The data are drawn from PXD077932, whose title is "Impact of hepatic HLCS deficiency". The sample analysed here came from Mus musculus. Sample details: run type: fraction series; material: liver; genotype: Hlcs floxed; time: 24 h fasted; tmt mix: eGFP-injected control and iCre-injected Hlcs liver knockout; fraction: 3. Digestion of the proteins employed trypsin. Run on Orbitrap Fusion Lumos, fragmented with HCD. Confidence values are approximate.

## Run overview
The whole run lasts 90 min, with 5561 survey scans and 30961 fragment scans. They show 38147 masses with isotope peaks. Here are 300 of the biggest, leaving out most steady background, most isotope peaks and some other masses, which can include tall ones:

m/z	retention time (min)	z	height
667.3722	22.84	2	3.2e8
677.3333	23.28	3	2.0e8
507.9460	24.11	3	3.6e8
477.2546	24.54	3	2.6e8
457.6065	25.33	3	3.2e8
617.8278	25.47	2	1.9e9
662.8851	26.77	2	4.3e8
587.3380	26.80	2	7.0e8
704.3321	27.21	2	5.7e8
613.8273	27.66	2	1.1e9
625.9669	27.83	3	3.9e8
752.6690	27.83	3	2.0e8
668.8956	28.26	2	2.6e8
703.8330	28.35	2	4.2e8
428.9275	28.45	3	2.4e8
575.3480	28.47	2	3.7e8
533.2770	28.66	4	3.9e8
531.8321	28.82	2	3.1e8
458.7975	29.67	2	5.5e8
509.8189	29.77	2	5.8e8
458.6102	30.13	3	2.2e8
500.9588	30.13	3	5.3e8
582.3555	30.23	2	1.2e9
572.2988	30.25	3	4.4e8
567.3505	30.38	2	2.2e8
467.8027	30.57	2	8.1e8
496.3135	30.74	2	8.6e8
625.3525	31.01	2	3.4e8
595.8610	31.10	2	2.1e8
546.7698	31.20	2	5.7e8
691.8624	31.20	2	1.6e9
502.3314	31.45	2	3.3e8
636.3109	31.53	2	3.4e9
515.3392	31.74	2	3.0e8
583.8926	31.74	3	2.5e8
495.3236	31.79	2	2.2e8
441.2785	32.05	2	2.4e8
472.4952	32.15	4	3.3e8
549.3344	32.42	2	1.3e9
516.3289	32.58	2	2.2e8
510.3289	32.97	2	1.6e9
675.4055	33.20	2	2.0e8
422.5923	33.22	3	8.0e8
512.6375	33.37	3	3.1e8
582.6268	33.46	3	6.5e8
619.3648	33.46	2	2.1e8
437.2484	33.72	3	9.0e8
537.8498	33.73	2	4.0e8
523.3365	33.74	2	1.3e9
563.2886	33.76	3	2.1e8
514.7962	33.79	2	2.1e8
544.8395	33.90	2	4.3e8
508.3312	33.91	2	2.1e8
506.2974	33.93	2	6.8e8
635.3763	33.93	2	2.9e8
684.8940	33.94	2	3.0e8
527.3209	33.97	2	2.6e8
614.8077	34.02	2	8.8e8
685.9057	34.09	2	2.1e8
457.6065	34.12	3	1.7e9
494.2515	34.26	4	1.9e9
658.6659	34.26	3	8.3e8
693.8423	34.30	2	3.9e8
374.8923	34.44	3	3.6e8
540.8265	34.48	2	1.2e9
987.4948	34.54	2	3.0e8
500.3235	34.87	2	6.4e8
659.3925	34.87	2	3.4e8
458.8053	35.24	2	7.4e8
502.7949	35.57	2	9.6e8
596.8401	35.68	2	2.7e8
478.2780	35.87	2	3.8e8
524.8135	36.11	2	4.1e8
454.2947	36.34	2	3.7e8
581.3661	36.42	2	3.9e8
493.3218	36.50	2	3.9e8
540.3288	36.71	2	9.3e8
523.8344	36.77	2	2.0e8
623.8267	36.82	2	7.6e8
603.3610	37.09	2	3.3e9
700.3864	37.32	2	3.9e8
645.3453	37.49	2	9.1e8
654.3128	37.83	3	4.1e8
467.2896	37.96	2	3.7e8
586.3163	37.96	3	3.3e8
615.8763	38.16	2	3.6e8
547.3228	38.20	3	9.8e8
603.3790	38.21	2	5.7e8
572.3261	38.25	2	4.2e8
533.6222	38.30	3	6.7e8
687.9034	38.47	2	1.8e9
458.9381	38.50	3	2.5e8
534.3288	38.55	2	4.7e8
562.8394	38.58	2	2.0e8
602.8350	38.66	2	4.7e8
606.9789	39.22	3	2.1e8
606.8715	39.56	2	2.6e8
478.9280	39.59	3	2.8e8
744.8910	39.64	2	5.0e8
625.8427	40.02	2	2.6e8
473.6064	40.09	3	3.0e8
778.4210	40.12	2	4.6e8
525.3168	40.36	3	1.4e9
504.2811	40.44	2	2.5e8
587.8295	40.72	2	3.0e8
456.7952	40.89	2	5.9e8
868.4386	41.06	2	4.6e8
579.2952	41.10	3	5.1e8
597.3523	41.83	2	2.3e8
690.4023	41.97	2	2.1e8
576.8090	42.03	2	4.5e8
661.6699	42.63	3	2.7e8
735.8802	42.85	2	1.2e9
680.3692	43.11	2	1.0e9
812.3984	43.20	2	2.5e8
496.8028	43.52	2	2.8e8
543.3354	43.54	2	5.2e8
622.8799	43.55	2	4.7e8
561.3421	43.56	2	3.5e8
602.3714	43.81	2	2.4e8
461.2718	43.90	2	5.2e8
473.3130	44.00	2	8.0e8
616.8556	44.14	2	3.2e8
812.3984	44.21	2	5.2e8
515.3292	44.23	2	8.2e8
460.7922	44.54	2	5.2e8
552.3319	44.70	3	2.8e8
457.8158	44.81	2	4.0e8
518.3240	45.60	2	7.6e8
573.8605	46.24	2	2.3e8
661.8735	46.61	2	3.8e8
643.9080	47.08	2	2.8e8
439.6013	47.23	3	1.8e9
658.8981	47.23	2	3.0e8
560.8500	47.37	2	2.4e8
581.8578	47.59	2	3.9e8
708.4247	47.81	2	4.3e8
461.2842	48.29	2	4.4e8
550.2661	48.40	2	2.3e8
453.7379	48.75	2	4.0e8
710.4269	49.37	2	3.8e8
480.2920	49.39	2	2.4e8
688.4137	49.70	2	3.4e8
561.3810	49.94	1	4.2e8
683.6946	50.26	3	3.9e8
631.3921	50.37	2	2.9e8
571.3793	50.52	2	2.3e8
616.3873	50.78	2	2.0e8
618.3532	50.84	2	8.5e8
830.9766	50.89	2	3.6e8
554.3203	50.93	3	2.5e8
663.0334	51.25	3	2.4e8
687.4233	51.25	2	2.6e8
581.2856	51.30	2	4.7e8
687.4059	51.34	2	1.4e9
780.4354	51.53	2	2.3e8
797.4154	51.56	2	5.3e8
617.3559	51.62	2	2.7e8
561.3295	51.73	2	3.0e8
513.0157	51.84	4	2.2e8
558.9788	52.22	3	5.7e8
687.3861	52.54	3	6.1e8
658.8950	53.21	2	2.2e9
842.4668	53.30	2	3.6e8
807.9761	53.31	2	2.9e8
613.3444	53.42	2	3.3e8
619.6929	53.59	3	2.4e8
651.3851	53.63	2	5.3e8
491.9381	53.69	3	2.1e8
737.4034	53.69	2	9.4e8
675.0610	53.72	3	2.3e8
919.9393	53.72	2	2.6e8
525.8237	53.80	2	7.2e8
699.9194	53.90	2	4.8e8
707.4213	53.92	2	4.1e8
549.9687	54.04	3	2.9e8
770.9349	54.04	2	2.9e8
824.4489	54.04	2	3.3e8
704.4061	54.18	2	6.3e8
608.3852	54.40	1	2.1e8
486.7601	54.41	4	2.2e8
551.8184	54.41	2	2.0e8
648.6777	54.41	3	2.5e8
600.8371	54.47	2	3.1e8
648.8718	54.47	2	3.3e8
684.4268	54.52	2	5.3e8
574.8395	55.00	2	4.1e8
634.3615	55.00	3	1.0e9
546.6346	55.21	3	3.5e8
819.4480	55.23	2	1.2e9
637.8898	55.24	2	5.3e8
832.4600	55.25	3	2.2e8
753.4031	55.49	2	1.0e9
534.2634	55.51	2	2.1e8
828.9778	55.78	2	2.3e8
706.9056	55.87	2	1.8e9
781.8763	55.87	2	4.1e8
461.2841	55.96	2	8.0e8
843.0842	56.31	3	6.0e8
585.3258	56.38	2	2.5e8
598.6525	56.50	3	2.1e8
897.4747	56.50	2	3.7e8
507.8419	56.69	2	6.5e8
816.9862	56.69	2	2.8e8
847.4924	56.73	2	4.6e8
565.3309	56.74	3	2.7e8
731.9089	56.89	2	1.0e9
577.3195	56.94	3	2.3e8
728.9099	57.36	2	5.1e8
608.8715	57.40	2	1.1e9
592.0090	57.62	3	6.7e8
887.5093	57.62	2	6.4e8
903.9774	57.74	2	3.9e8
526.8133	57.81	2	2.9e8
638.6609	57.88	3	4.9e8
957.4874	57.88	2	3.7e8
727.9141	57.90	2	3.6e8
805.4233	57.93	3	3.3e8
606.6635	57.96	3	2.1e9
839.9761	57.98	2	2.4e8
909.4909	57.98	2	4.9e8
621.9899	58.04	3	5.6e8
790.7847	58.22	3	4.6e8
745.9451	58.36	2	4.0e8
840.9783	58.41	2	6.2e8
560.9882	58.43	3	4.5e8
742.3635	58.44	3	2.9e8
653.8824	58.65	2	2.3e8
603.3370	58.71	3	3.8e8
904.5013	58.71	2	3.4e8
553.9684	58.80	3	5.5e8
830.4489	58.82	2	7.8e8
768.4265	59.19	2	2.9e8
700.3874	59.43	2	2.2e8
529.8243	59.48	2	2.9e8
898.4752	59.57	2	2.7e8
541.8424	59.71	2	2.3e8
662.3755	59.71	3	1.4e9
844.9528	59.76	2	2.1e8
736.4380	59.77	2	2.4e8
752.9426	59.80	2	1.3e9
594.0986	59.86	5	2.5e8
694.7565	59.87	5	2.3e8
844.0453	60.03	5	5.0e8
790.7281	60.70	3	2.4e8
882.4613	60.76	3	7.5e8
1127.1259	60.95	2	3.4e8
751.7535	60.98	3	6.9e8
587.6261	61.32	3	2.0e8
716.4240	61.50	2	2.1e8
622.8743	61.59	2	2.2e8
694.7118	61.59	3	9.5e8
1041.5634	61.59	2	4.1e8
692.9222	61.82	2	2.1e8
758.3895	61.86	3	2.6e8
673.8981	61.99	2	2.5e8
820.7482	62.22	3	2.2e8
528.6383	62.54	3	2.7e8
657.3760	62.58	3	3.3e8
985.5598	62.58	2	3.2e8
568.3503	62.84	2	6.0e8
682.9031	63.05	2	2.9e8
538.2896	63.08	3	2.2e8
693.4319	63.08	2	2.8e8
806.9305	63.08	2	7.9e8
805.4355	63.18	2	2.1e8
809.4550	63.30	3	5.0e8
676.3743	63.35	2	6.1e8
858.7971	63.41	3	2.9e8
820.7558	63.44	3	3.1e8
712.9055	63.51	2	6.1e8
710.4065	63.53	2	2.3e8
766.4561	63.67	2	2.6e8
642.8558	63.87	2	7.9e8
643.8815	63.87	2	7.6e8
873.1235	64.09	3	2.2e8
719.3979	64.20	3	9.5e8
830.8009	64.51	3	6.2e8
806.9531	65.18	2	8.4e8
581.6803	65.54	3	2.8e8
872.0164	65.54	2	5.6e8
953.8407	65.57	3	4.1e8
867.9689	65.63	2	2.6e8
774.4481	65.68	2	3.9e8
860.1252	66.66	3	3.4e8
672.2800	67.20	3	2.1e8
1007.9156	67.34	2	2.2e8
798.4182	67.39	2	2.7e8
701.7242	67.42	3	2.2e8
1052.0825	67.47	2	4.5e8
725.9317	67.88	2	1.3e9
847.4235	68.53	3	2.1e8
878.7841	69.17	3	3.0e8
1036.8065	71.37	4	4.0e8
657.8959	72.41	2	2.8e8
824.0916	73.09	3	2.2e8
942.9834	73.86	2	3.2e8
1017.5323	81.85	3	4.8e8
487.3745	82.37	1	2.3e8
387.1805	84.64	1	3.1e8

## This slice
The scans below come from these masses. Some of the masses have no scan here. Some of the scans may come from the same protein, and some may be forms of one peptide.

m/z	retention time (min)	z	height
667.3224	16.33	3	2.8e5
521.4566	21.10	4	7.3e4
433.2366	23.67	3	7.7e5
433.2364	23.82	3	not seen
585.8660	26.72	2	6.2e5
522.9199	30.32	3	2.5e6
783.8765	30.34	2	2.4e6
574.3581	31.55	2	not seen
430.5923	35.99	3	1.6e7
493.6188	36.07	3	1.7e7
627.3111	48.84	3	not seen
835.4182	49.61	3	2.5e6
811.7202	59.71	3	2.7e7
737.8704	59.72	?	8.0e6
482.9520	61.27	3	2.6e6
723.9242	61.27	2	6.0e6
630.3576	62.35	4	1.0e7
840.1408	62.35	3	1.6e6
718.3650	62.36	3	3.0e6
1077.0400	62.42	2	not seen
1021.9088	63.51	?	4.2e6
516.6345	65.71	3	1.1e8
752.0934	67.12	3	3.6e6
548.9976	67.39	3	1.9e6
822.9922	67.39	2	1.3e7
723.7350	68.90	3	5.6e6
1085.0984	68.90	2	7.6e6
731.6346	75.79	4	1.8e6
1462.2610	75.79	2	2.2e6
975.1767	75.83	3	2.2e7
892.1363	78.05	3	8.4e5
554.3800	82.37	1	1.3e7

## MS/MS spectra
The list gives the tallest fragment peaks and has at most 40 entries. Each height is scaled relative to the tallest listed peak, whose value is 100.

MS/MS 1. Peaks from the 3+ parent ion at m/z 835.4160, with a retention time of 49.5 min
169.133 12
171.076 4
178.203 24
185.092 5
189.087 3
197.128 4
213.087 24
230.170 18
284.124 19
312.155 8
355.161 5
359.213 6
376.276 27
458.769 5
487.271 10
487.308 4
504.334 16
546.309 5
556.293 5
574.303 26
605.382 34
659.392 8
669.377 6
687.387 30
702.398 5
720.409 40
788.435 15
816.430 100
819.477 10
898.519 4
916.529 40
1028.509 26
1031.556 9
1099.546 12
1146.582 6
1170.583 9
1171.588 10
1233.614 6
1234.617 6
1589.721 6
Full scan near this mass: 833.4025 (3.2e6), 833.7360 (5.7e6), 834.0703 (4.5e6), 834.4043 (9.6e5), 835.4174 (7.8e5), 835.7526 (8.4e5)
Identified fragments: {"internal PV-CO": 169.13, "internal TS-H2O": 171.08, "internal PD-CO": 185.09, "internal TS": 189.09, "internal PV": 197.13, "internal PD": 213.09, "tag ion": 230.17, "internal PDA": 284.12, "internal DPV": 312.16, "internal PDAA": 355.16, "b1": 359.21, "y1": 376.28, "y6++": 458.77, "b2": 487.27, "y2-NH3": 487.31, "y2": 504.33, "a3": 546.31, "b3-H2O": 556.29, "b3": 574.30, "y3": 605.38, "a4": 659.39, "b4-H2O": 669.38, "b4": 687.39, "y4-H2O": 702.40, "y4": 720.41, "a5": 788.44, "b5": 816.43, "y5": 819.48, "y6-H2O": 898.52, "y6": 916.53, "b7": 1028.51, "y7": 1031.56, "b8": 1099.55, "y8": 1146.58, "b9": 1170.58, "b9 iso1": 1171.59, "y9": 1233.61, "y9 iso1": 1234.62}
Matches:
* [+229.1629]-EQSLEPDAATSDDPVDTQK[+229.1629], 0.99
From: Rab-interacting lysosomal protein (Rilp, Q5ND29)

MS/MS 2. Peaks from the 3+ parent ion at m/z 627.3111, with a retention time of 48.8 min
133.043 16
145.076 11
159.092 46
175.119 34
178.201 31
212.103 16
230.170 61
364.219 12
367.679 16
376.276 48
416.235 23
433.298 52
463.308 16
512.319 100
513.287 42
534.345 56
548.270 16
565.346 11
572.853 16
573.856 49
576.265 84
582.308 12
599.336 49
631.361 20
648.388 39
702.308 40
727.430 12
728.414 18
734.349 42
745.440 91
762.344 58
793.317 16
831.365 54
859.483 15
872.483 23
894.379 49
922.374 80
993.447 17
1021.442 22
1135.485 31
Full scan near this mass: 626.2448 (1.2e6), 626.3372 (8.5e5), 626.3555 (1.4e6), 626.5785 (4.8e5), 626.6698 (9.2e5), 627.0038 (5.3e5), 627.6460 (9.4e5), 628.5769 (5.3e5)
Identified fragments: {"immonium C(cam)": 133.04, "immonium W": 159.09, "internal NP": 212.10, "tag ion": 230.17, "y5-H2O++": 364.22, "y1": 376.28, "b2": 416.24, "y2": 433.30, "y3": 534.35, "a3": 548.27, "b3": 576.27, "y4-NH3": 631.36, "y4": 648.39, "y5-H2O": 727.43, "y5-NH3": 728.41, "a4": 734.35, "y5": 745.44, "b4": 762.34, "y6": 859.48, "a5": 894.38, "b5": 922.37, "a6": 993.45, "b6": 1021.44, "b7": 1135.49}
Matches:
* [+229.1629]-GEC[+57.0215]WC[+57.0215]VNPNTGK[+229.1629], 0.99
From: Insulin-like growth factor-binding protein 2 (Igfbp2, P47877)

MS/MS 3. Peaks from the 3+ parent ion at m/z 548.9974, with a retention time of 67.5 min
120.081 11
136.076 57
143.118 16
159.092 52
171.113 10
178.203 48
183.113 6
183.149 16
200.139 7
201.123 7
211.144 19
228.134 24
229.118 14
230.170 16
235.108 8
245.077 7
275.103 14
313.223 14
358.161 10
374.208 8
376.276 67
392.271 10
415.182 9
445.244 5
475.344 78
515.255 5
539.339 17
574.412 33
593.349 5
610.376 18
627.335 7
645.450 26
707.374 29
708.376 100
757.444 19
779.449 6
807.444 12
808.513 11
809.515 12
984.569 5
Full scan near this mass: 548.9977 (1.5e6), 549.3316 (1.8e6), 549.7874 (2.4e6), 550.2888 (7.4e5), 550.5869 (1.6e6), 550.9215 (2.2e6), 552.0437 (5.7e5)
Identified fragments: {"immonium Y": 136.08, "a2": 201.12, "b2": 229.12, "tag ion": 230.17, "b3": 358.16, "internal PLY": 374.21, "y1": 376.28, "internal DELG": 415.18, "internal PLYA": 445.24, "y2": 475.34, "y3": 574.41, "b6": 627.34, "y4": 645.45, "y12-H2O++": 757.44, "y5": 808.51}
Matches:
* LDELGVPLYAVVK[+229.1629], 0.99
From: Peroxiredoxin-like 2A (Prxl2a, Q9CYH2)

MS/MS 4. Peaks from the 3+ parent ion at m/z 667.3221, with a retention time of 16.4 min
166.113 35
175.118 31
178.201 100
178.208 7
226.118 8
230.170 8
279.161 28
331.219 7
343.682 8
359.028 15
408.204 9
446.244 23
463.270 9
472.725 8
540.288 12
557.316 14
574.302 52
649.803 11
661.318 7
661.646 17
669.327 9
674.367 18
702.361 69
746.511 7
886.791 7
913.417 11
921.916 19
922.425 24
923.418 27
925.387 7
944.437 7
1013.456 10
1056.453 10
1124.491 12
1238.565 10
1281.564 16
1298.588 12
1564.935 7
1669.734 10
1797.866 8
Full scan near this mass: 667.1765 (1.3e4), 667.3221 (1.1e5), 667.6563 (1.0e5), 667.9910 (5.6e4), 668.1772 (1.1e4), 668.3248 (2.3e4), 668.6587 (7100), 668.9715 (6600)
Identified fragments: {"y2++": 166.11, "y1": 175.12, "internal QP": 226.12, "tag ion": 230.17, "y4++": 279.16, "y2": 331.22, "y5++": 343.68, "y6++": 408.20, "b2": 446.24, "y7++": 472.73, "y4-NH3": 540.29, "y4": 557.32, "b3": 574.30, "y10++": 649.80, "parent-H2O+++": 661.32, "parent-NH3+++": 661.65, "y5-NH3": 669.33, "a4": 674.37, "b4": 702.36, "b13++": 913.42, "y7": 944.44, "y8-NH3": 1056.45, "y10-NH3": 1281.56, "y10": 1298.59, "b12": 1669.73}
Matches:
* [+229.1629]-SEQQPQEEEEPERR, 0.99
From: RalA-binding protein 1 (Ralbp1, Q62172)

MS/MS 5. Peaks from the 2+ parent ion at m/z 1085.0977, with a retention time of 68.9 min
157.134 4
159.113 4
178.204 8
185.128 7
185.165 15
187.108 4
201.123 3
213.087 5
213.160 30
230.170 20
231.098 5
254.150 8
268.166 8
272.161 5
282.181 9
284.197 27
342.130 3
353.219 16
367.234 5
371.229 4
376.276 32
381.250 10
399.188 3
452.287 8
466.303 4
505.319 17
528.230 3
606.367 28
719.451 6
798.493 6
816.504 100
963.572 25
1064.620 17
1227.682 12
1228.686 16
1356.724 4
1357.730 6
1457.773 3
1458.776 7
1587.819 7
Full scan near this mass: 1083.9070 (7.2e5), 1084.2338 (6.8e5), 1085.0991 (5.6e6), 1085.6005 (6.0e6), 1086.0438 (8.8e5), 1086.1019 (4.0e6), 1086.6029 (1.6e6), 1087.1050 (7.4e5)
Identified fragments: {"internal LA-CO": 157.13, "internal SV-CO": 159.11, "internal LA": 185.13, "a2": 185.17, "internal SV": 187.11, "internal LS": 201.12, "internal ET-H2O": 213.09, "b2": 213.16, "tag ion": 230.17, "internal ET": 231.10, "internal ALS-H2O": 254.15, "internal ALS": 272.16, "b3": 284.20, "internal ALSV": 371.23, "y1": 376.28, "b5-H2O": 466.30, "y2": 505.32, "y3": 606.37, "y4": 719.45, "y5-H2O": 798.49, "y5": 816.50, "y6": 963.57, "y7": 1064.62, "y8": 1227.68, "y8 iso1": 1228.69, "y9": 1356.72, "y9 iso1": 1357.73, "y10": 1457.77}
Matches:
* VLALSVETEYTFPLTEK[+229.1629], 0.95
From: Large ribosomal subunit protein uL10 (Rplp0, P14869)

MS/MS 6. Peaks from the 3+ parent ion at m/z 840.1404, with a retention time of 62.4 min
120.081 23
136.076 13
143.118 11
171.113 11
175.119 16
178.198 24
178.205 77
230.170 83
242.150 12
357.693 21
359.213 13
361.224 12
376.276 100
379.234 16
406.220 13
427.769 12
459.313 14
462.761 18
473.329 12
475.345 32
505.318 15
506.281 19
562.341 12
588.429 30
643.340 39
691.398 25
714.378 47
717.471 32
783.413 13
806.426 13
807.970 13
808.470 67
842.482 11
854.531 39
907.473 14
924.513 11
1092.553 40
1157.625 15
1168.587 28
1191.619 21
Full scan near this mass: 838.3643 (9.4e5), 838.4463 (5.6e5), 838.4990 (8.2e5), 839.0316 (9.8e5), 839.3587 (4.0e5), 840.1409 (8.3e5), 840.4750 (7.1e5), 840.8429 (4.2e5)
Identified fragments: {"immonium F": 120.08, "tag ion": 230.17, "b4++": 357.69, "b1": 359.21, "y1": 376.28, "b5++": 406.22, "y5++": 427.77, "b6++": 462.76, "y2": 475.35, "b2": 506.28, "y3": 588.43, "b3": 643.34, "b4": 714.38, "y4": 717.47, "b12++": 783.41, "y5": 854.53, "b6": 924.51}
Matches:
* [+229.1629]-EFHAPLIIDENGVHELVK[+229.1629], 0.99
From: UDP-N-acetylhexosamine pyrophosphorylase (Uap1, Q91YN5)

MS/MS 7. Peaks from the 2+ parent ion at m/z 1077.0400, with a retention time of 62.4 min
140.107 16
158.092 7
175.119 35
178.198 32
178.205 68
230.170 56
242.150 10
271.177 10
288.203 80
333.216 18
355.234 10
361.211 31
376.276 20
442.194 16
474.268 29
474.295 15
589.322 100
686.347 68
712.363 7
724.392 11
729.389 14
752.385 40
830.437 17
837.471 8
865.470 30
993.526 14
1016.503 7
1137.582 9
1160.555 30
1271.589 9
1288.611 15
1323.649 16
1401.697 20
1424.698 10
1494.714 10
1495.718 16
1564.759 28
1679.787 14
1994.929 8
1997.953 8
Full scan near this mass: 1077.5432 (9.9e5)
Identified fragments: {"y1-NH3": 158.09, "y1": 175.12, "tag ion": 230.17, "internal LQ": 242.15, "y2-NH3": 271.18, "y2": 288.20, "a1": 333.22, "b1": 361.21, "internal PQTD": 442.19, "b2": 474.30, "b3": 589.32, "y6-NH3": 712.36, "a4": 724.39, "y6": 729.39, "b4": 752.39, "y7": 830.44, "a5": 837.47, "b5": 865.47, "b6": 993.53, "y9": 1016.50, "b8": 1137.58, "y11": 1160.56, "y12-NH3": 1271.59, "y12": 1288.61, "b10": 1323.65, "y13": 1401.70, "b11": 1424.70, "y14": 1564.76, "y15": 1679.79}
Matches:
* [+229.1629]-MLDYLQGSGETPQTDIR, 0.99
From: Neutral alpha-glucosidase AB (Ganab, Q8BHN3)

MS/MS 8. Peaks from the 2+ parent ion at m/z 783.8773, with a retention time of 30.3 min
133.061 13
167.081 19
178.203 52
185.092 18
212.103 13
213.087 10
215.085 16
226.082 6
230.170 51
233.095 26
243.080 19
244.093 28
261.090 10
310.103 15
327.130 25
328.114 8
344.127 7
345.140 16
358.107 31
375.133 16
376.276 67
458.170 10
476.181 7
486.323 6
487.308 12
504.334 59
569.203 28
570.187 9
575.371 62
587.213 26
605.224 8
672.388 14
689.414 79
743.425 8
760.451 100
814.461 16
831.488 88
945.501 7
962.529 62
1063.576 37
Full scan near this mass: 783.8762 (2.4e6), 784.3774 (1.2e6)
Identified fragments: {"tag ion": 230.17, "a2": 233.10, "b2-H2O": 243.08, "internal DQ": 244.09, "b2": 261.09, "internal DQT-H2O": 327.13, "internal DQT": 345.14, "b3-H2O": 358.11, "internal MDQ": 375.13, "y1": 376.28, "internal MDQT": 476.18, "y2-H2O": 486.32, "y2-NH3": 487.31, "y2": 504.33, "y3": 575.37, "b5-H2O": 587.21, "b5": 605.22, "y4-NH3": 672.39, "y4": 689.41, "y5-NH3": 743.43, "y5": 760.45, "y6-NH3": 814.46, "y6": 831.49, "y7-NH3": 945.50, "y7": 962.53, "y8": 1063.58}
Matches:
* EMDQTMAANAQK[+229.1629], 0.99
From: UMP-CMP kinase (Cmpk1, Q9DBP5)

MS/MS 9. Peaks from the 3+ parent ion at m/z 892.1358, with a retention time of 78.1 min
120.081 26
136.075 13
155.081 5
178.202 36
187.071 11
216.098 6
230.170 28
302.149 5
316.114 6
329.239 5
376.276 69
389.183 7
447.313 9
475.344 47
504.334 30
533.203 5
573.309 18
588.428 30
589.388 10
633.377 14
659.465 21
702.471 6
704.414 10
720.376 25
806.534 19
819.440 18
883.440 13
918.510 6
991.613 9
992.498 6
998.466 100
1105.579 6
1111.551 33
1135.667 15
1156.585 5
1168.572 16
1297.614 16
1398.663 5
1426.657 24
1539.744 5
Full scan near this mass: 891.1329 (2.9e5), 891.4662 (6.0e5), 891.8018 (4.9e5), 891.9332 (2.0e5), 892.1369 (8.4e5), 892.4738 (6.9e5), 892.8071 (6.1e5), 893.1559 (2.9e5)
Identified fragments: {"immonium F": 120.08, "immonium Y": 136.08, "internal GE": 187.07, "tag ion": 230.17, "internal GEE": 316.11, "b1": 329.24, "y1": 376.28, "y2": 475.34, "b3": 573.31, "y3": 588.43, "y4": 659.47, "b4": 720.38, "y5": 806.53, "b5": 883.44, "y7": 991.61, "b6": 998.47, "b7": 1111.55, "y9": 1135.67, "b8": 1168.57, "b9": 1297.61, "a10": 1398.66, "b10": 1426.66, "b11": 1539.74}
Matches:
* [+229.1629]-VEDFYDIGEELGSGQFAIVK[+229.1629], 0.99
From: Death-associated protein kinase 2 (Dapk2, Q8VDF3)

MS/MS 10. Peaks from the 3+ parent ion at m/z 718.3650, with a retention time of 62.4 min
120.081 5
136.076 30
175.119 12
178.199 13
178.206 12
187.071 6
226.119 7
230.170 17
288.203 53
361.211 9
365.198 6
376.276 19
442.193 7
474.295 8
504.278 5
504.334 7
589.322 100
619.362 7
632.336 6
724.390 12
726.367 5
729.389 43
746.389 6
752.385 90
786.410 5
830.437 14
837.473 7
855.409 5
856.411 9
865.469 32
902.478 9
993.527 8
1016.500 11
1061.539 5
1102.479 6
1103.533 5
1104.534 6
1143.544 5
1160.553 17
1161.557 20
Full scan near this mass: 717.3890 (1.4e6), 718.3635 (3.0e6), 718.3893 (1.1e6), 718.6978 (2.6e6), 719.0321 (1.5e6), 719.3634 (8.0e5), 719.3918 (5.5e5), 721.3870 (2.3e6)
The same neutral mass as scan 7, at another charge and at about the same time. Shared peaks include scan 7's b5, b6, y1, y2, y6, y7, y9 and y11.
Identified fragments: {"immonium Y": 136.08, "y1": 175.12, "internal GE": 187.07, "internal PQ": 226.12, "tag ion": 230.17, "y2": 288.20, "b1": 361.21, "y6++": 365.20, "internal PQTD": 442.19, "b2": 474.30, "y4": 504.28, "b3": 589.32, "y5": 632.34, "a4": 724.39, "y6": 729.39, "b4": 752.39, "y7": 830.44, "a5": 837.47, "b5": 865.47, "b6": 993.53, "y9": 1016.50, "y10": 1103.53, "y10 iso1": 1104.53, "y11": 1160.55, "y11 iso1": 1161.56}
Matches:
* [+229.1629]-MLDYLQGSGETPQTDIR, 0.99
From: Neutral alpha-glucosidase AB (Ganab, Q8BHN3)

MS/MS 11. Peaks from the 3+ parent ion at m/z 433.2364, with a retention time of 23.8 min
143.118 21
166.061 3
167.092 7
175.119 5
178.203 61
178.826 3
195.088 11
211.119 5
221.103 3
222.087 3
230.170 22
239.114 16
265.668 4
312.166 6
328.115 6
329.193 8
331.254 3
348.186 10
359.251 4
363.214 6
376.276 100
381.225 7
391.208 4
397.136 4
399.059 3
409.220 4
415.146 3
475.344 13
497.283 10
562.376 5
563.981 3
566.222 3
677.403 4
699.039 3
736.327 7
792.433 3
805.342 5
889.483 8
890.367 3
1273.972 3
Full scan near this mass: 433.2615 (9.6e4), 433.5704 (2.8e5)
Identified fragments: {"a2": 143.12, "internal TH-CO": 211.12, "internal TH-H2O": 221.10, "tag ion": 230.17, "internal TH": 239.11, "internal PDD": 328.12, "y1-NH3": 359.25, "y1": 376.28, "a4": 381.23, "b4-H2O": 391.21, "b4": 409.22, "internal PDDS": 415.15, "y2": 475.34, "y3": 562.38, "y4": 677.40, "b7": 736.33, "y5": 792.43, "b8-H2O": 805.34, "y6": 889.48}
Matches:
* GLTHPDDSVK[+229.1629], 0.99
From: 26S proteasome non-ATPase regulatory subunit 5 (Psmd5, Q8BJY1)

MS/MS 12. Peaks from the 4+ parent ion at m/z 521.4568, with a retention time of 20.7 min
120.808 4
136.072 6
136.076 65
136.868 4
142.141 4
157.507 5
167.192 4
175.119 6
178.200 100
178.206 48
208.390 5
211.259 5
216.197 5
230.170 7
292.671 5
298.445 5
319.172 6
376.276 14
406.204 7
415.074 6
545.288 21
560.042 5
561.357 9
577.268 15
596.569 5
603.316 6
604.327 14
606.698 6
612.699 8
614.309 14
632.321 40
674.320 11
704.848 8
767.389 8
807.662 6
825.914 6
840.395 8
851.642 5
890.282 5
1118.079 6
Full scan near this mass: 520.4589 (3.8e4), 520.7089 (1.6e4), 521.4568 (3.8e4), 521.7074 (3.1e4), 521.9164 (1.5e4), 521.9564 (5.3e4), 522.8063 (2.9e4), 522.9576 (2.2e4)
Identified fragments: none
Matches: unidentified

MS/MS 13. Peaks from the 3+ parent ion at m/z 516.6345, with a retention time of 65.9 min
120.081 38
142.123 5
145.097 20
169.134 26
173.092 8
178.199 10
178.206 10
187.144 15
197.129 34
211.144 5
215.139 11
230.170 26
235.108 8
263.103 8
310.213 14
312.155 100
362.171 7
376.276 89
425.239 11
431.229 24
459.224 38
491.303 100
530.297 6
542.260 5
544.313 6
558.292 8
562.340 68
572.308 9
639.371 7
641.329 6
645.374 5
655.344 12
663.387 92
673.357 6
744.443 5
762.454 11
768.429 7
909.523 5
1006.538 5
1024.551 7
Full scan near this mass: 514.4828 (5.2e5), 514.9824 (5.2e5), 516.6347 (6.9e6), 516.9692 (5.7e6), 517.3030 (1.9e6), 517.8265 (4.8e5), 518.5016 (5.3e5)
Identified fragments: none
Matches: unknown

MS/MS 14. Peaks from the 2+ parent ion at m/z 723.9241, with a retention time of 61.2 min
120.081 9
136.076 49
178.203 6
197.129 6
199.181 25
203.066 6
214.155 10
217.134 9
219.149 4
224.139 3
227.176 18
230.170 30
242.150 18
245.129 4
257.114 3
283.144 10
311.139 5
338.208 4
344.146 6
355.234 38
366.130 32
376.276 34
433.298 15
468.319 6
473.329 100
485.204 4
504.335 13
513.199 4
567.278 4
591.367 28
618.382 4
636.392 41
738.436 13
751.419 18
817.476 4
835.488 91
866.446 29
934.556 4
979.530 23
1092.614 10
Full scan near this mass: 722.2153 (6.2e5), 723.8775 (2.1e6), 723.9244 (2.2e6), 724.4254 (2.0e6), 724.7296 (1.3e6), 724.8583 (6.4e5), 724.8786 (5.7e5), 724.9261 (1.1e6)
Identified fragments: {"immonium Y": 136.08, "a2": 199.18, "internal IQ-CO": 214.16, "b2": 227.18, "tag ion": 230.17, "internal IQ": 242.15, "b3-NH3": 338.21, "internal LDD": 344.15, "b3": 355.23, "y1": 376.28, "b4": 468.32, "y2": 473.33, "y3-H2O": 618.38, "y3": 636.39, "y4": 751.42, "y5": 866.45, "y6": 979.53, "y7": 1092.61}
Matches:
* IIQLLDDYPK[+229.1629], 0.99
From: Large ribosomal subunit protein uL10 (Rplp0, P14869)

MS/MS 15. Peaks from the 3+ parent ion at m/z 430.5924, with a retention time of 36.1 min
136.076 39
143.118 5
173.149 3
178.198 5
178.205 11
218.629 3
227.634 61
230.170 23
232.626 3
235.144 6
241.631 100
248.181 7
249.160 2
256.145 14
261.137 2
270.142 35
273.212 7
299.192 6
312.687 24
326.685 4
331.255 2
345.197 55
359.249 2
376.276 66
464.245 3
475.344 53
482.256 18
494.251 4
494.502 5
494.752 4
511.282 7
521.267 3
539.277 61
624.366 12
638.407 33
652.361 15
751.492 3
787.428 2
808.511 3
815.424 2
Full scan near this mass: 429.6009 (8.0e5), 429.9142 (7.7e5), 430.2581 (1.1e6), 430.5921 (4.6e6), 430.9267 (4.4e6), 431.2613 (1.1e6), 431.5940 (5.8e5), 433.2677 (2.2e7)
Identified fragments: {"immonium Y": 136.08, "tag ion": 230.17, "b2-H2O++": 232.63, "b2++": 241.63, "b3-H2O++": 261.14, "b3++": 270.14, "b4++": 326.69, "b1": 345.20, "y1-NH3": 359.25, "y1": 376.28, "b2-H2O": 464.25, "y2": 475.34, "b2": 482.26, "a3": 511.28, "b3-H2O": 521.27, "b3": 539.28, "a4": 624.37, "y3": 638.41, "b4": 652.36, "y4": 751.49, "a5": 787.43, "y5": 808.51, "b5": 815.42}
Matches:
* [+229.1629]-N[+0.9840]HGLYVK[+229.1629], 0.99
From: Neutral alpha-glucosidase AB (Ganab, Q8BHN3)

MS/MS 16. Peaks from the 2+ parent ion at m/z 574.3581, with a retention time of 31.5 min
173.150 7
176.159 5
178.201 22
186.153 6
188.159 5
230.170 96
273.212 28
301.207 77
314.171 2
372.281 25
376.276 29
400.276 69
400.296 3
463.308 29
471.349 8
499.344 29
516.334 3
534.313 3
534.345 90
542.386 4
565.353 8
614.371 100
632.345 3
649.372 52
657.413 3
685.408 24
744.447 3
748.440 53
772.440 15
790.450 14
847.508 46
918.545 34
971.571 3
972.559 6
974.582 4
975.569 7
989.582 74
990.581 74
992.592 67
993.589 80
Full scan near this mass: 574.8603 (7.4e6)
Identified fragments: {"tag ion": 230.17, "a1": 273.21, "b1": 301.21, "internal VVD": 314.17, "a2": 372.28, "y1": 376.28, "b2": 400.28, "y2": 463.31, "a3": 471.35, "b3": 499.34, "y3-H2O": 516.33, "y3": 534.35, "parent-H2O++": 565.35, "b4": 614.37, "y4-NH3": 632.35, "y4": 649.37, "a5": 657.41, "b5": 685.41, "a6": 744.45, "y5": 748.44, "b6": 772.44, "y6": 847.51}
Matches:
* [+229.1629]-AVVDASK[+229.1629], 0.99
From: Copine-1 (Cpne1, Q8C166)

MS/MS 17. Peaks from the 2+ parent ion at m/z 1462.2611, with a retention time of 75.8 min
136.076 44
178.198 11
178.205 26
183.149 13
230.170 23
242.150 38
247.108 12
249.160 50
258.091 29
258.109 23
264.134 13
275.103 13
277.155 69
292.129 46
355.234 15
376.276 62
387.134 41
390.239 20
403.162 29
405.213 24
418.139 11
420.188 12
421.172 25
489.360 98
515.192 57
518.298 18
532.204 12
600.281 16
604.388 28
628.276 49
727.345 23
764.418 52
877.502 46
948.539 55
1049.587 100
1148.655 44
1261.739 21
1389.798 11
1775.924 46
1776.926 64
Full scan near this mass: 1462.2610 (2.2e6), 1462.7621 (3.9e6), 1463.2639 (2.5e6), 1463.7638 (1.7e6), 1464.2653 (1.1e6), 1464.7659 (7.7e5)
Identified fragments: {"immonium Y": 136.08, "tag ion": 230.17, "internal LQ": 242.15, "a2": 249.16, "internal PC[+57.0215]": 258.09, "internal QE": 258.11, "internal QY-CO": 264.13, "b2": 277.16, "internal QY": 292.13, "internal LLQ": 355.23, "y1": 376.28, "internal PC[+57.0215]E": 387.13, "b3": 390.24, "internal YQE-H2O": 403.16, "internal LQY": 405.21, "internal C[+57.0215]EQ": 418.14, "internal QYQ": 420.19, "internal YQE": 421.17, "y2": 489.36, "internal PC[+57.0215]EQ": 515.19, "b4": 518.30, "y3": 604.39, "internal PC[+57.0215]EQL": 628.28, "internal PC[+57.0215]EQLV": 727.35, "y4": 764.42, "y5": 877.50, "y6": 948.54, "y7": 1049.59, "y8": 1148.66, "y9": 1261.74, "y10": 1389.80, "y13": 1775.92, "y13 iso1": 1776.93}
Matches:
* YLLQYQEPIPC[+57.0215]EQLVTALC[+57.0215]DIK[+229.1629], 0.99
From: Proteasome subunit alpha type-4 (Psma4, Q9R1P0)

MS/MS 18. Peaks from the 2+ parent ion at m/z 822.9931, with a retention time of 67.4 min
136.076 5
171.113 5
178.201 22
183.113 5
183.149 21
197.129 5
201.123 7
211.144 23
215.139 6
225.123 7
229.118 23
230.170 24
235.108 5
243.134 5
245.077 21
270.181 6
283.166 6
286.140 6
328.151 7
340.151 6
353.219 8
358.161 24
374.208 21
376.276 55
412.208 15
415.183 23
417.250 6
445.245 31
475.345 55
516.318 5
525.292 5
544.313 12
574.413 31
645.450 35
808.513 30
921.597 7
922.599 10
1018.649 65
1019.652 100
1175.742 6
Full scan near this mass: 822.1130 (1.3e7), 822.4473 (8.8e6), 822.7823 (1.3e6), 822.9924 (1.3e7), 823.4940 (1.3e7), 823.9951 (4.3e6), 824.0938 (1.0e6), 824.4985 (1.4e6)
Same neutral mass as scan 3, in a different charge state and at about the same time. Shared peaks include scan 3's b2, b3, y1, y2, y3, y4 and y5.
Identified fragments: {"immonium Y": 136.08, "internal LG": 171.11, "internal PL-CO": 183.15, "internal VP": 197.13, "a2": 201.12, "internal PL": 211.14, "internal EL-CO": 215.14, "internal EL-H2O": 225.12, "b2": 229.12, "tag ion": 230.17, "internal YA": 235.11, "internal EL": 243.13, "internal DE": 245.08, "internal LGV": 270.18, "b3-H2O": 340.15, "b3": 358.16, "internal PLY": 374.21, "y1": 376.28, "internal DELG": 415.18, "internal PLYA": 445.25, "y2": 475.35, "internal PLYAV": 544.31, "y3": 574.41, "y4": 645.45, "y5": 808.51, "y6": 921.60, "y7": 1018.65}
Matches:
* LDELGVPLYAVVK[+229.1629], 0.99
From: Peroxiredoxin-like 2A (Prxl2a, Q9CYH2)

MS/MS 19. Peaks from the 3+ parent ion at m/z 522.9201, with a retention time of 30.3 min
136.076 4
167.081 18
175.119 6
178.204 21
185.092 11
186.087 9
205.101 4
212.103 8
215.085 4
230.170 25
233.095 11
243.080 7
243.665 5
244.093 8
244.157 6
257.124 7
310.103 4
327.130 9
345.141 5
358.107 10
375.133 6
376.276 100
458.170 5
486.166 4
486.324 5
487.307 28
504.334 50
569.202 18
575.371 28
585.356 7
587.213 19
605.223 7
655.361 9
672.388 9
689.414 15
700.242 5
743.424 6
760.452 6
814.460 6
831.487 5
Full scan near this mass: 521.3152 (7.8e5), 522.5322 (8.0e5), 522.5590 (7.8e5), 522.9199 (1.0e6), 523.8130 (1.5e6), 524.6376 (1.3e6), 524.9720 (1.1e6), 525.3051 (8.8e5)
The same neutral mass as scan 8, at another charge and at about the same time. Recurring here: that scan's b5, y1, y2, y3, y4, y5 and y6.
Identified fragments: {"internal AN": 186.09, "tag ion": 230.17, "a2": 233.10, "b2-H2O": 243.08, "internal DQ": 244.09, "y2-NH3++": 244.16, "internal AAN": 257.12, "internal DQT-H2O": 327.13, "internal DQT": 345.14, "b3-H2O": 358.11, "internal MDQ": 375.13, "y1": 376.28, "b4-H2O": 486.17, "y2-H2O": 486.32, "y2-NH3": 487.31, "y2": 504.33, "y3": 575.37, "b5-H2O": 587.21, "b5": 605.22, "y4-NH3": 672.39, "y4": 689.41, "y5-NH3": 743.42, "y5": 760.45, "y6-NH3": 814.46, "y6": 831.49}
Matches:
* EMDQTMAANAQK[+229.1629], 0.99
From: UMP-CMP kinase (Cmpk1, Q9DBP5)

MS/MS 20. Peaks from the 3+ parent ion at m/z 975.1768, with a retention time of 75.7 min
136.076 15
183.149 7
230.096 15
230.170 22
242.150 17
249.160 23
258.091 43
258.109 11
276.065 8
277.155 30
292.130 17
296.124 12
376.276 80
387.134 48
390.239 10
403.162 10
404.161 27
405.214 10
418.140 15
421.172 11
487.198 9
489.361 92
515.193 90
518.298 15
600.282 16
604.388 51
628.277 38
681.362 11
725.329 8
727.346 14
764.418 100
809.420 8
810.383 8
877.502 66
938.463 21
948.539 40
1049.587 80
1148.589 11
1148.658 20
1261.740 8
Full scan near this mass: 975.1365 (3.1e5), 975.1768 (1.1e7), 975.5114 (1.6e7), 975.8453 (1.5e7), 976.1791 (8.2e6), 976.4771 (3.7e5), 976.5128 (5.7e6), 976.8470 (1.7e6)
The same neutral mass as scan 17, in a different charge state and at about the same time. Shared peaks include scan 17's y2, y3, y4, y5, y6, y7, y8 and y9.
Identified fragments: {"immonium Y": 136.08, "internal PC[+57.0215]-CO": 230.10, "tag ion": 230.17, "internal LQ": 242.15, "a2": 249.16, "internal PC[+57.0215]": 258.09, "internal QE": 258.11, "internal C[+57.0215]D": 276.07, "b2": 277.16, "internal QY": 292.13, "y1": 376.28, "internal PC[+57.0215]E": 387.13, "b3": 390.24, "internal YQE-H2O": 403.16, "internal LQY": 405.21, "internal C[+57.0215]EQ": 418.14, "internal YQE": 421.17, "y2": 489.36, "internal PC[+57.0215]EQ": 515.19, "b4": 518.30, "y3": 604.39, "internal PC[+57.0215]EQL": 628.28, "b5": 681.36, "internal PIPC[+57.0215]EQ": 725.33, "internal PC[+57.0215]EQLV": 727.35, "y4": 764.42, "b6": 809.42, "y5": 877.50, "b7": 938.46, "y6": 948.54, "y7": 1049.59, "y8": 1148.66, "y9": 1261.74}
Matches:
* YLLQYQEPIPC[+57.0215]EQLVTALC[+57.0215]DIK[+229.1629], 0.99
From: Proteasome subunit alpha type-4 (Psma4, Q9R1P0)

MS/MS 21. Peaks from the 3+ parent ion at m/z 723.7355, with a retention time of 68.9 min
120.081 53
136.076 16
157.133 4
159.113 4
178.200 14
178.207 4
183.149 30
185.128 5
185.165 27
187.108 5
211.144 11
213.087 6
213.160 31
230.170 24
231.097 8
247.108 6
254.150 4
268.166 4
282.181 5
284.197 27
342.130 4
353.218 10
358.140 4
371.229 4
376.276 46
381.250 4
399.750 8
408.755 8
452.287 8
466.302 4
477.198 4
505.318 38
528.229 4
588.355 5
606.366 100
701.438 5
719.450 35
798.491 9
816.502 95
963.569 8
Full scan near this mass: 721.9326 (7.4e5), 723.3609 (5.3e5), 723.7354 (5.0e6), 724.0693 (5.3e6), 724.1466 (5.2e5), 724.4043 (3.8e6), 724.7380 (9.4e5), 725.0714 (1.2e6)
The same neutral mass as scan 5, at another charge and at about the same time. Shared peaks include that scan's b2, b3, y1, y2, y3, y4, y5 and y6.
Identified fragments: {"immonium F": 120.08, "immonium Y": 136.08, "internal LA-CO": 157.13, "internal SV-CO": 159.11, "internal PL-CO": 183.15, "internal LA": 185.13, "a2": 185.17, "internal SV": 187.11, "internal PL": 211.14, "internal ET-H2O": 213.09, "b2": 213.16, "tag ion": 230.17, "internal ET": 231.10, "b3": 284.20, "internal ALSV": 371.23, "y1": 376.28, "y5-H2O++": 399.75, "y5++": 408.76, "b5-H2O": 466.30, "y2": 505.32, "y3-H2O": 588.36, "y3": 606.37, "y4-H2O": 701.44, "y4": 719.45, "y5-H2O": 798.49, "y5": 816.50, "y6": 963.57}
Matches:
* VLALSVETEYTFPLTEK[+229.1629], 0.95
From: Large ribosomal subunit protein uL10 (Rplp0, P14869)

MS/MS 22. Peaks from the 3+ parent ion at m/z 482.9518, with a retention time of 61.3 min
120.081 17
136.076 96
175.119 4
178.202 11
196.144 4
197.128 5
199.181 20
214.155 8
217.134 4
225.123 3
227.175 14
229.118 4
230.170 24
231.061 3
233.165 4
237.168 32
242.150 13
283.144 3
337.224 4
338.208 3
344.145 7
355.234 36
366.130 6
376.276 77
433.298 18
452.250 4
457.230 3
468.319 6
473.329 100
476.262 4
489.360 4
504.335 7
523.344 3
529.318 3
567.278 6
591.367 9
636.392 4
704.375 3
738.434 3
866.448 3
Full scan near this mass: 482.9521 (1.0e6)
Same neutral mass as scan 14, at another charge and at about the same time. The peaks in common include that scan's b2, b3, b4, y1, y2, y3 and y5.
Identified fragments: {"immonium Y": 136.08, "a2": 199.18, "internal IQ-CO": 214.16, "b2": 227.18, "internal LD": 229.12, "tag ion": 230.17, "internal DD": 231.06, "y2++": 237.17, "internal IQ": 242.15, "b3-H2O": 337.22, "b3-NH3": 338.21, "internal LDD": 344.15, "b3": 355.23, "y1": 376.28, "internal LLDD": 457.23, "b4": 468.32, "y2": 473.33, "y3": 636.39, "y5": 866.45}
Matches:
* IIQLLDDYPK[+229.1629], 0.99
From: Large ribosomal subunit protein uL10 (Rplp0, P14869)

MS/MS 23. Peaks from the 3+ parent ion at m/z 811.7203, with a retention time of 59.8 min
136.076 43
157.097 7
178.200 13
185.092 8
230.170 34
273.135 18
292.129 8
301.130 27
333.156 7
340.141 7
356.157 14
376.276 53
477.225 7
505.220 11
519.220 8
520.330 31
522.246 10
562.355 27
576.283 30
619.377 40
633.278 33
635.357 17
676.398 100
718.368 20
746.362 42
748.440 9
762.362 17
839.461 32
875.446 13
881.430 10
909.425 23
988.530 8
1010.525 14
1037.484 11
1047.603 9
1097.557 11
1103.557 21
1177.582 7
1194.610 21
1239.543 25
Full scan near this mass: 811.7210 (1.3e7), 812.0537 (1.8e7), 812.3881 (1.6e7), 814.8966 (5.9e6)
Identified fragments: {"immonium Y": 136.08, "internal PS-CO": 157.10, "internal PS": 185.09, "tag ion": 230.17, "a2": 273.14, "internal YQ": 292.13, "b2": 301.13, "internal GFQ": 333.16, "b3-H2O": 340.14, "internal PSGN": 356.16, "y1": 376.28, "a4": 477.23, "b4": 505.22, "internal PSGNY": 519.22, "y2": 562.36, "y3": 619.38, "b5": 633.28, "y4": 676.40, "a6": 718.37, "b6": 746.36, "y5": 839.46, "a7": 881.43, "b7": 909.43, "y7": 1010.53, "b8": 1037.48, "y8": 1097.56, "y9-NH3": 1177.58, "y9": 1194.61, "b10": 1239.54}
Matches:
* HYGFQLYQSDPSGNYGGWK[+229.1629], 0.99
From: Proteasome subunit alpha type-4 (Psma4, Q9R1P0)

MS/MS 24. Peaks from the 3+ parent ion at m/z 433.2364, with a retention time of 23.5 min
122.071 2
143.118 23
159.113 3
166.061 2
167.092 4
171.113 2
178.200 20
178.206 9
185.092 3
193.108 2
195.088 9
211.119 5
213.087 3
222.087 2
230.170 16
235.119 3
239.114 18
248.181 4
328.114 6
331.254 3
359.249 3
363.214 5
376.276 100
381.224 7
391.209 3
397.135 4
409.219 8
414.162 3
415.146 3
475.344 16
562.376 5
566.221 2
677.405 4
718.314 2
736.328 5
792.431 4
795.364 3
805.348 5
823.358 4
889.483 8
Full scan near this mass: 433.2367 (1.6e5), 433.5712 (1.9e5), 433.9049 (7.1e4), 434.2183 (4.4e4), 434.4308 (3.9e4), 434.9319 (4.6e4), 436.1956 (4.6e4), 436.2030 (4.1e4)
Same precursor as scan 11 and at about the same time. Recurring here: scan 11's b4, b7, y1, y2, y3, y4, y5 and y6.
Identified fragments: {"a2": 143.12, "b2": 171.11, "internal PD-CO": 185.09, "internal TH-CO": 211.12, "internal PD": 213.09, "tag ion": 230.17, "internal HP": 235.12, "internal TH": 239.11, "internal PDD": 328.11, "y1-NH3": 359.25, "y1": 376.28, "a4": 381.22, "b4-H2O": 391.21, "b4": 409.22, "internal PDDS": 415.15, "y2": 475.34, "y3": 562.38, "y4": 677.41, "b7-H2O": 718.31, "b7": 736.33, "y5": 792.43, "a8": 795.36, "b8-H2O": 805.35, "b8": 823.36, "y6": 889.48}
Matches:
* GLTHPDDSVK[+229.1629], 0.99
From: 26S proteasome non-ATPase regulatory subunit 5 (Psmd5, Q8BJY1)

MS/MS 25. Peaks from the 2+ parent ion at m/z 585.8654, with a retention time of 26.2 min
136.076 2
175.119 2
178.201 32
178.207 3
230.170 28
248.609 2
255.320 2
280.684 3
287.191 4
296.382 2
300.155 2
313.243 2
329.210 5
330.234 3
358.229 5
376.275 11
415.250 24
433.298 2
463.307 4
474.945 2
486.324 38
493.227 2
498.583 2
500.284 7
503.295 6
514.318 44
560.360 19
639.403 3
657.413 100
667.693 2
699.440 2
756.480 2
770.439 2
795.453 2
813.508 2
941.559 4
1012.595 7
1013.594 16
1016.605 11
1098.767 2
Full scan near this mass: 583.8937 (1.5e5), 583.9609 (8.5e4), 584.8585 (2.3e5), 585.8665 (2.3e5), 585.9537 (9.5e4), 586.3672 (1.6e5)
Identified fragments: {"tag ion": 230.17, "b1": 287.19, "y4++": 329.21, "a2": 330.23, "b2": 358.23, "y1": 376.28, "b3": 415.25, "y2": 463.31, "a4": 486.32, "b4": 514.32, "y3": 560.36, "y4-H2O": 639.40, "y4": 657.41, "y5": 756.48, "b7": 795.45, "y6": 813.51}
Matches:
* [+229.1629]-GAGVPPSK[+229.1629], 0.99
From: Cullin-1 (Cul1, Q9WTX6)

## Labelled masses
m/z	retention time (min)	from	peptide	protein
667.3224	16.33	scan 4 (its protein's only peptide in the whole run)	[+229.1629]-SEQQPQEEEEPERR	Ralbp1 (rests on one peptide)
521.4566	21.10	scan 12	no label	-
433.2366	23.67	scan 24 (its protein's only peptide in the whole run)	GLTHPDDSVK[+229.1629]	Psmd5 (rests on one peptide)
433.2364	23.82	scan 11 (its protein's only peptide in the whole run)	GLTHPDDSVK[+229.1629]	Psmd5 (rests on one peptide)
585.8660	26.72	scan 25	[+229.1629]-GAGVPPSK[+229.1629]	Cul1
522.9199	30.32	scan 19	EMDQTMAANAQK[+229.1629]	Cmpk1
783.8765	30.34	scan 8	EMDQTMAANAQK[+229.1629]	Cmpk1
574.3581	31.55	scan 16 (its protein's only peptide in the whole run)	[+229.1629]-AVVDASK[+229.1629]	Cpne1 (rests on one peptide)
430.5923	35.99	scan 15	[+229.1629]-N[+0.9840]HGLYVK[+229.1629]	Ganab
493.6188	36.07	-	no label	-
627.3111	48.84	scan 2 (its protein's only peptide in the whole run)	[+229.1629]-GEC[+57.0215]WC[+57.0215]VNPNTGK[+229.1629]	Igfbp2 (rests on one peptide)
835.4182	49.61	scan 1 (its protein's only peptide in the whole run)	[+229.1629]-EQSLEPDAATSDDPVDTQK[+229.1629]	Rilp (rests on one peptide)
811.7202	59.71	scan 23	HYGFQLYQSDPSGNYGGWK[+229.1629]	Psma4
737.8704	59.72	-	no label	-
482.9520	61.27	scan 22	IIQLLDDYPK[+229.1629]	Rplp0
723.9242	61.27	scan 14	IIQLLDDYPK[+229.1629]	Rplp0
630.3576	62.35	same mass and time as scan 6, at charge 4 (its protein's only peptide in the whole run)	[+229.1629]-EFHAPLIIDENGVHELVK[+229.1629]	Uap1 (rests on one peptide)
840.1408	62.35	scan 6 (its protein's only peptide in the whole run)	[+229.1629]-EFHAPLIIDENGVHELVK[+229.1629]	Uap1 (rests on one peptide)
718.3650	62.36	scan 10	[+229.1629]-MLDYLQGSGETPQTDIR	Ganab
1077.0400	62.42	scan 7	[+229.1629]-MLDYLQGSGETPQTDIR	Ganab
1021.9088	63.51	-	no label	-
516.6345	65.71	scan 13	no label	-
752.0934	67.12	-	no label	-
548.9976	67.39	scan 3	LDELGVPLYAVVK[+229.1629]	Prxl2a
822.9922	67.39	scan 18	LDELGVPLYAVVK[+229.1629]	Prxl2a
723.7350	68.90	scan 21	VLALSVETEYTFPLTEK[+229.1629]	Rplp0
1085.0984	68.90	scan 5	VLALSVETEYTFPLTEK[+229.1629]	Rplp0
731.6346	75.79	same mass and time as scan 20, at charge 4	YLLQYQEPIPC[+57.0215]EQLVTALC[+57.0215]DIK[+229.1629]	Psma4
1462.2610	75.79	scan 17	YLLQYQEPIPC[+57.0215]EQLVTALC[+57.0215]DIK[+229.1629]	Psma4
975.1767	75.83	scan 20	YLLQYQEPIPC[+57.0215]EQLVTALC[+57.0215]DIK[+229.1629]	Psma4
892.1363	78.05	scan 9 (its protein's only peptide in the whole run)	[+229.1629]-VEDFYDIGEELGSGQFAIVK[+229.1629]	Dapk2 (rests on one peptide)
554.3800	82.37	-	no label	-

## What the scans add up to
- Scans 5, 14, 21 and 22: 2 peptides of Large ribosomal subunit protein uL10 (Rplp0, P14869). These scans cover residues 17-26 and 248-264 of its 317 residues.
- Scans 7, 10 and 15: 2 peptides of Neutral alpha-glucosidase AB (Ganab, Q8BHN3). These scans cover residues 338-354 and 485-491 of its 944 residues.
- Scans 17, 20 and 23: 2 peptides of Proteasome subunit alpha type-4 (Psma4, Q9R1P0). These scans cover residues 97-118 and 142-160 of its 261 residues.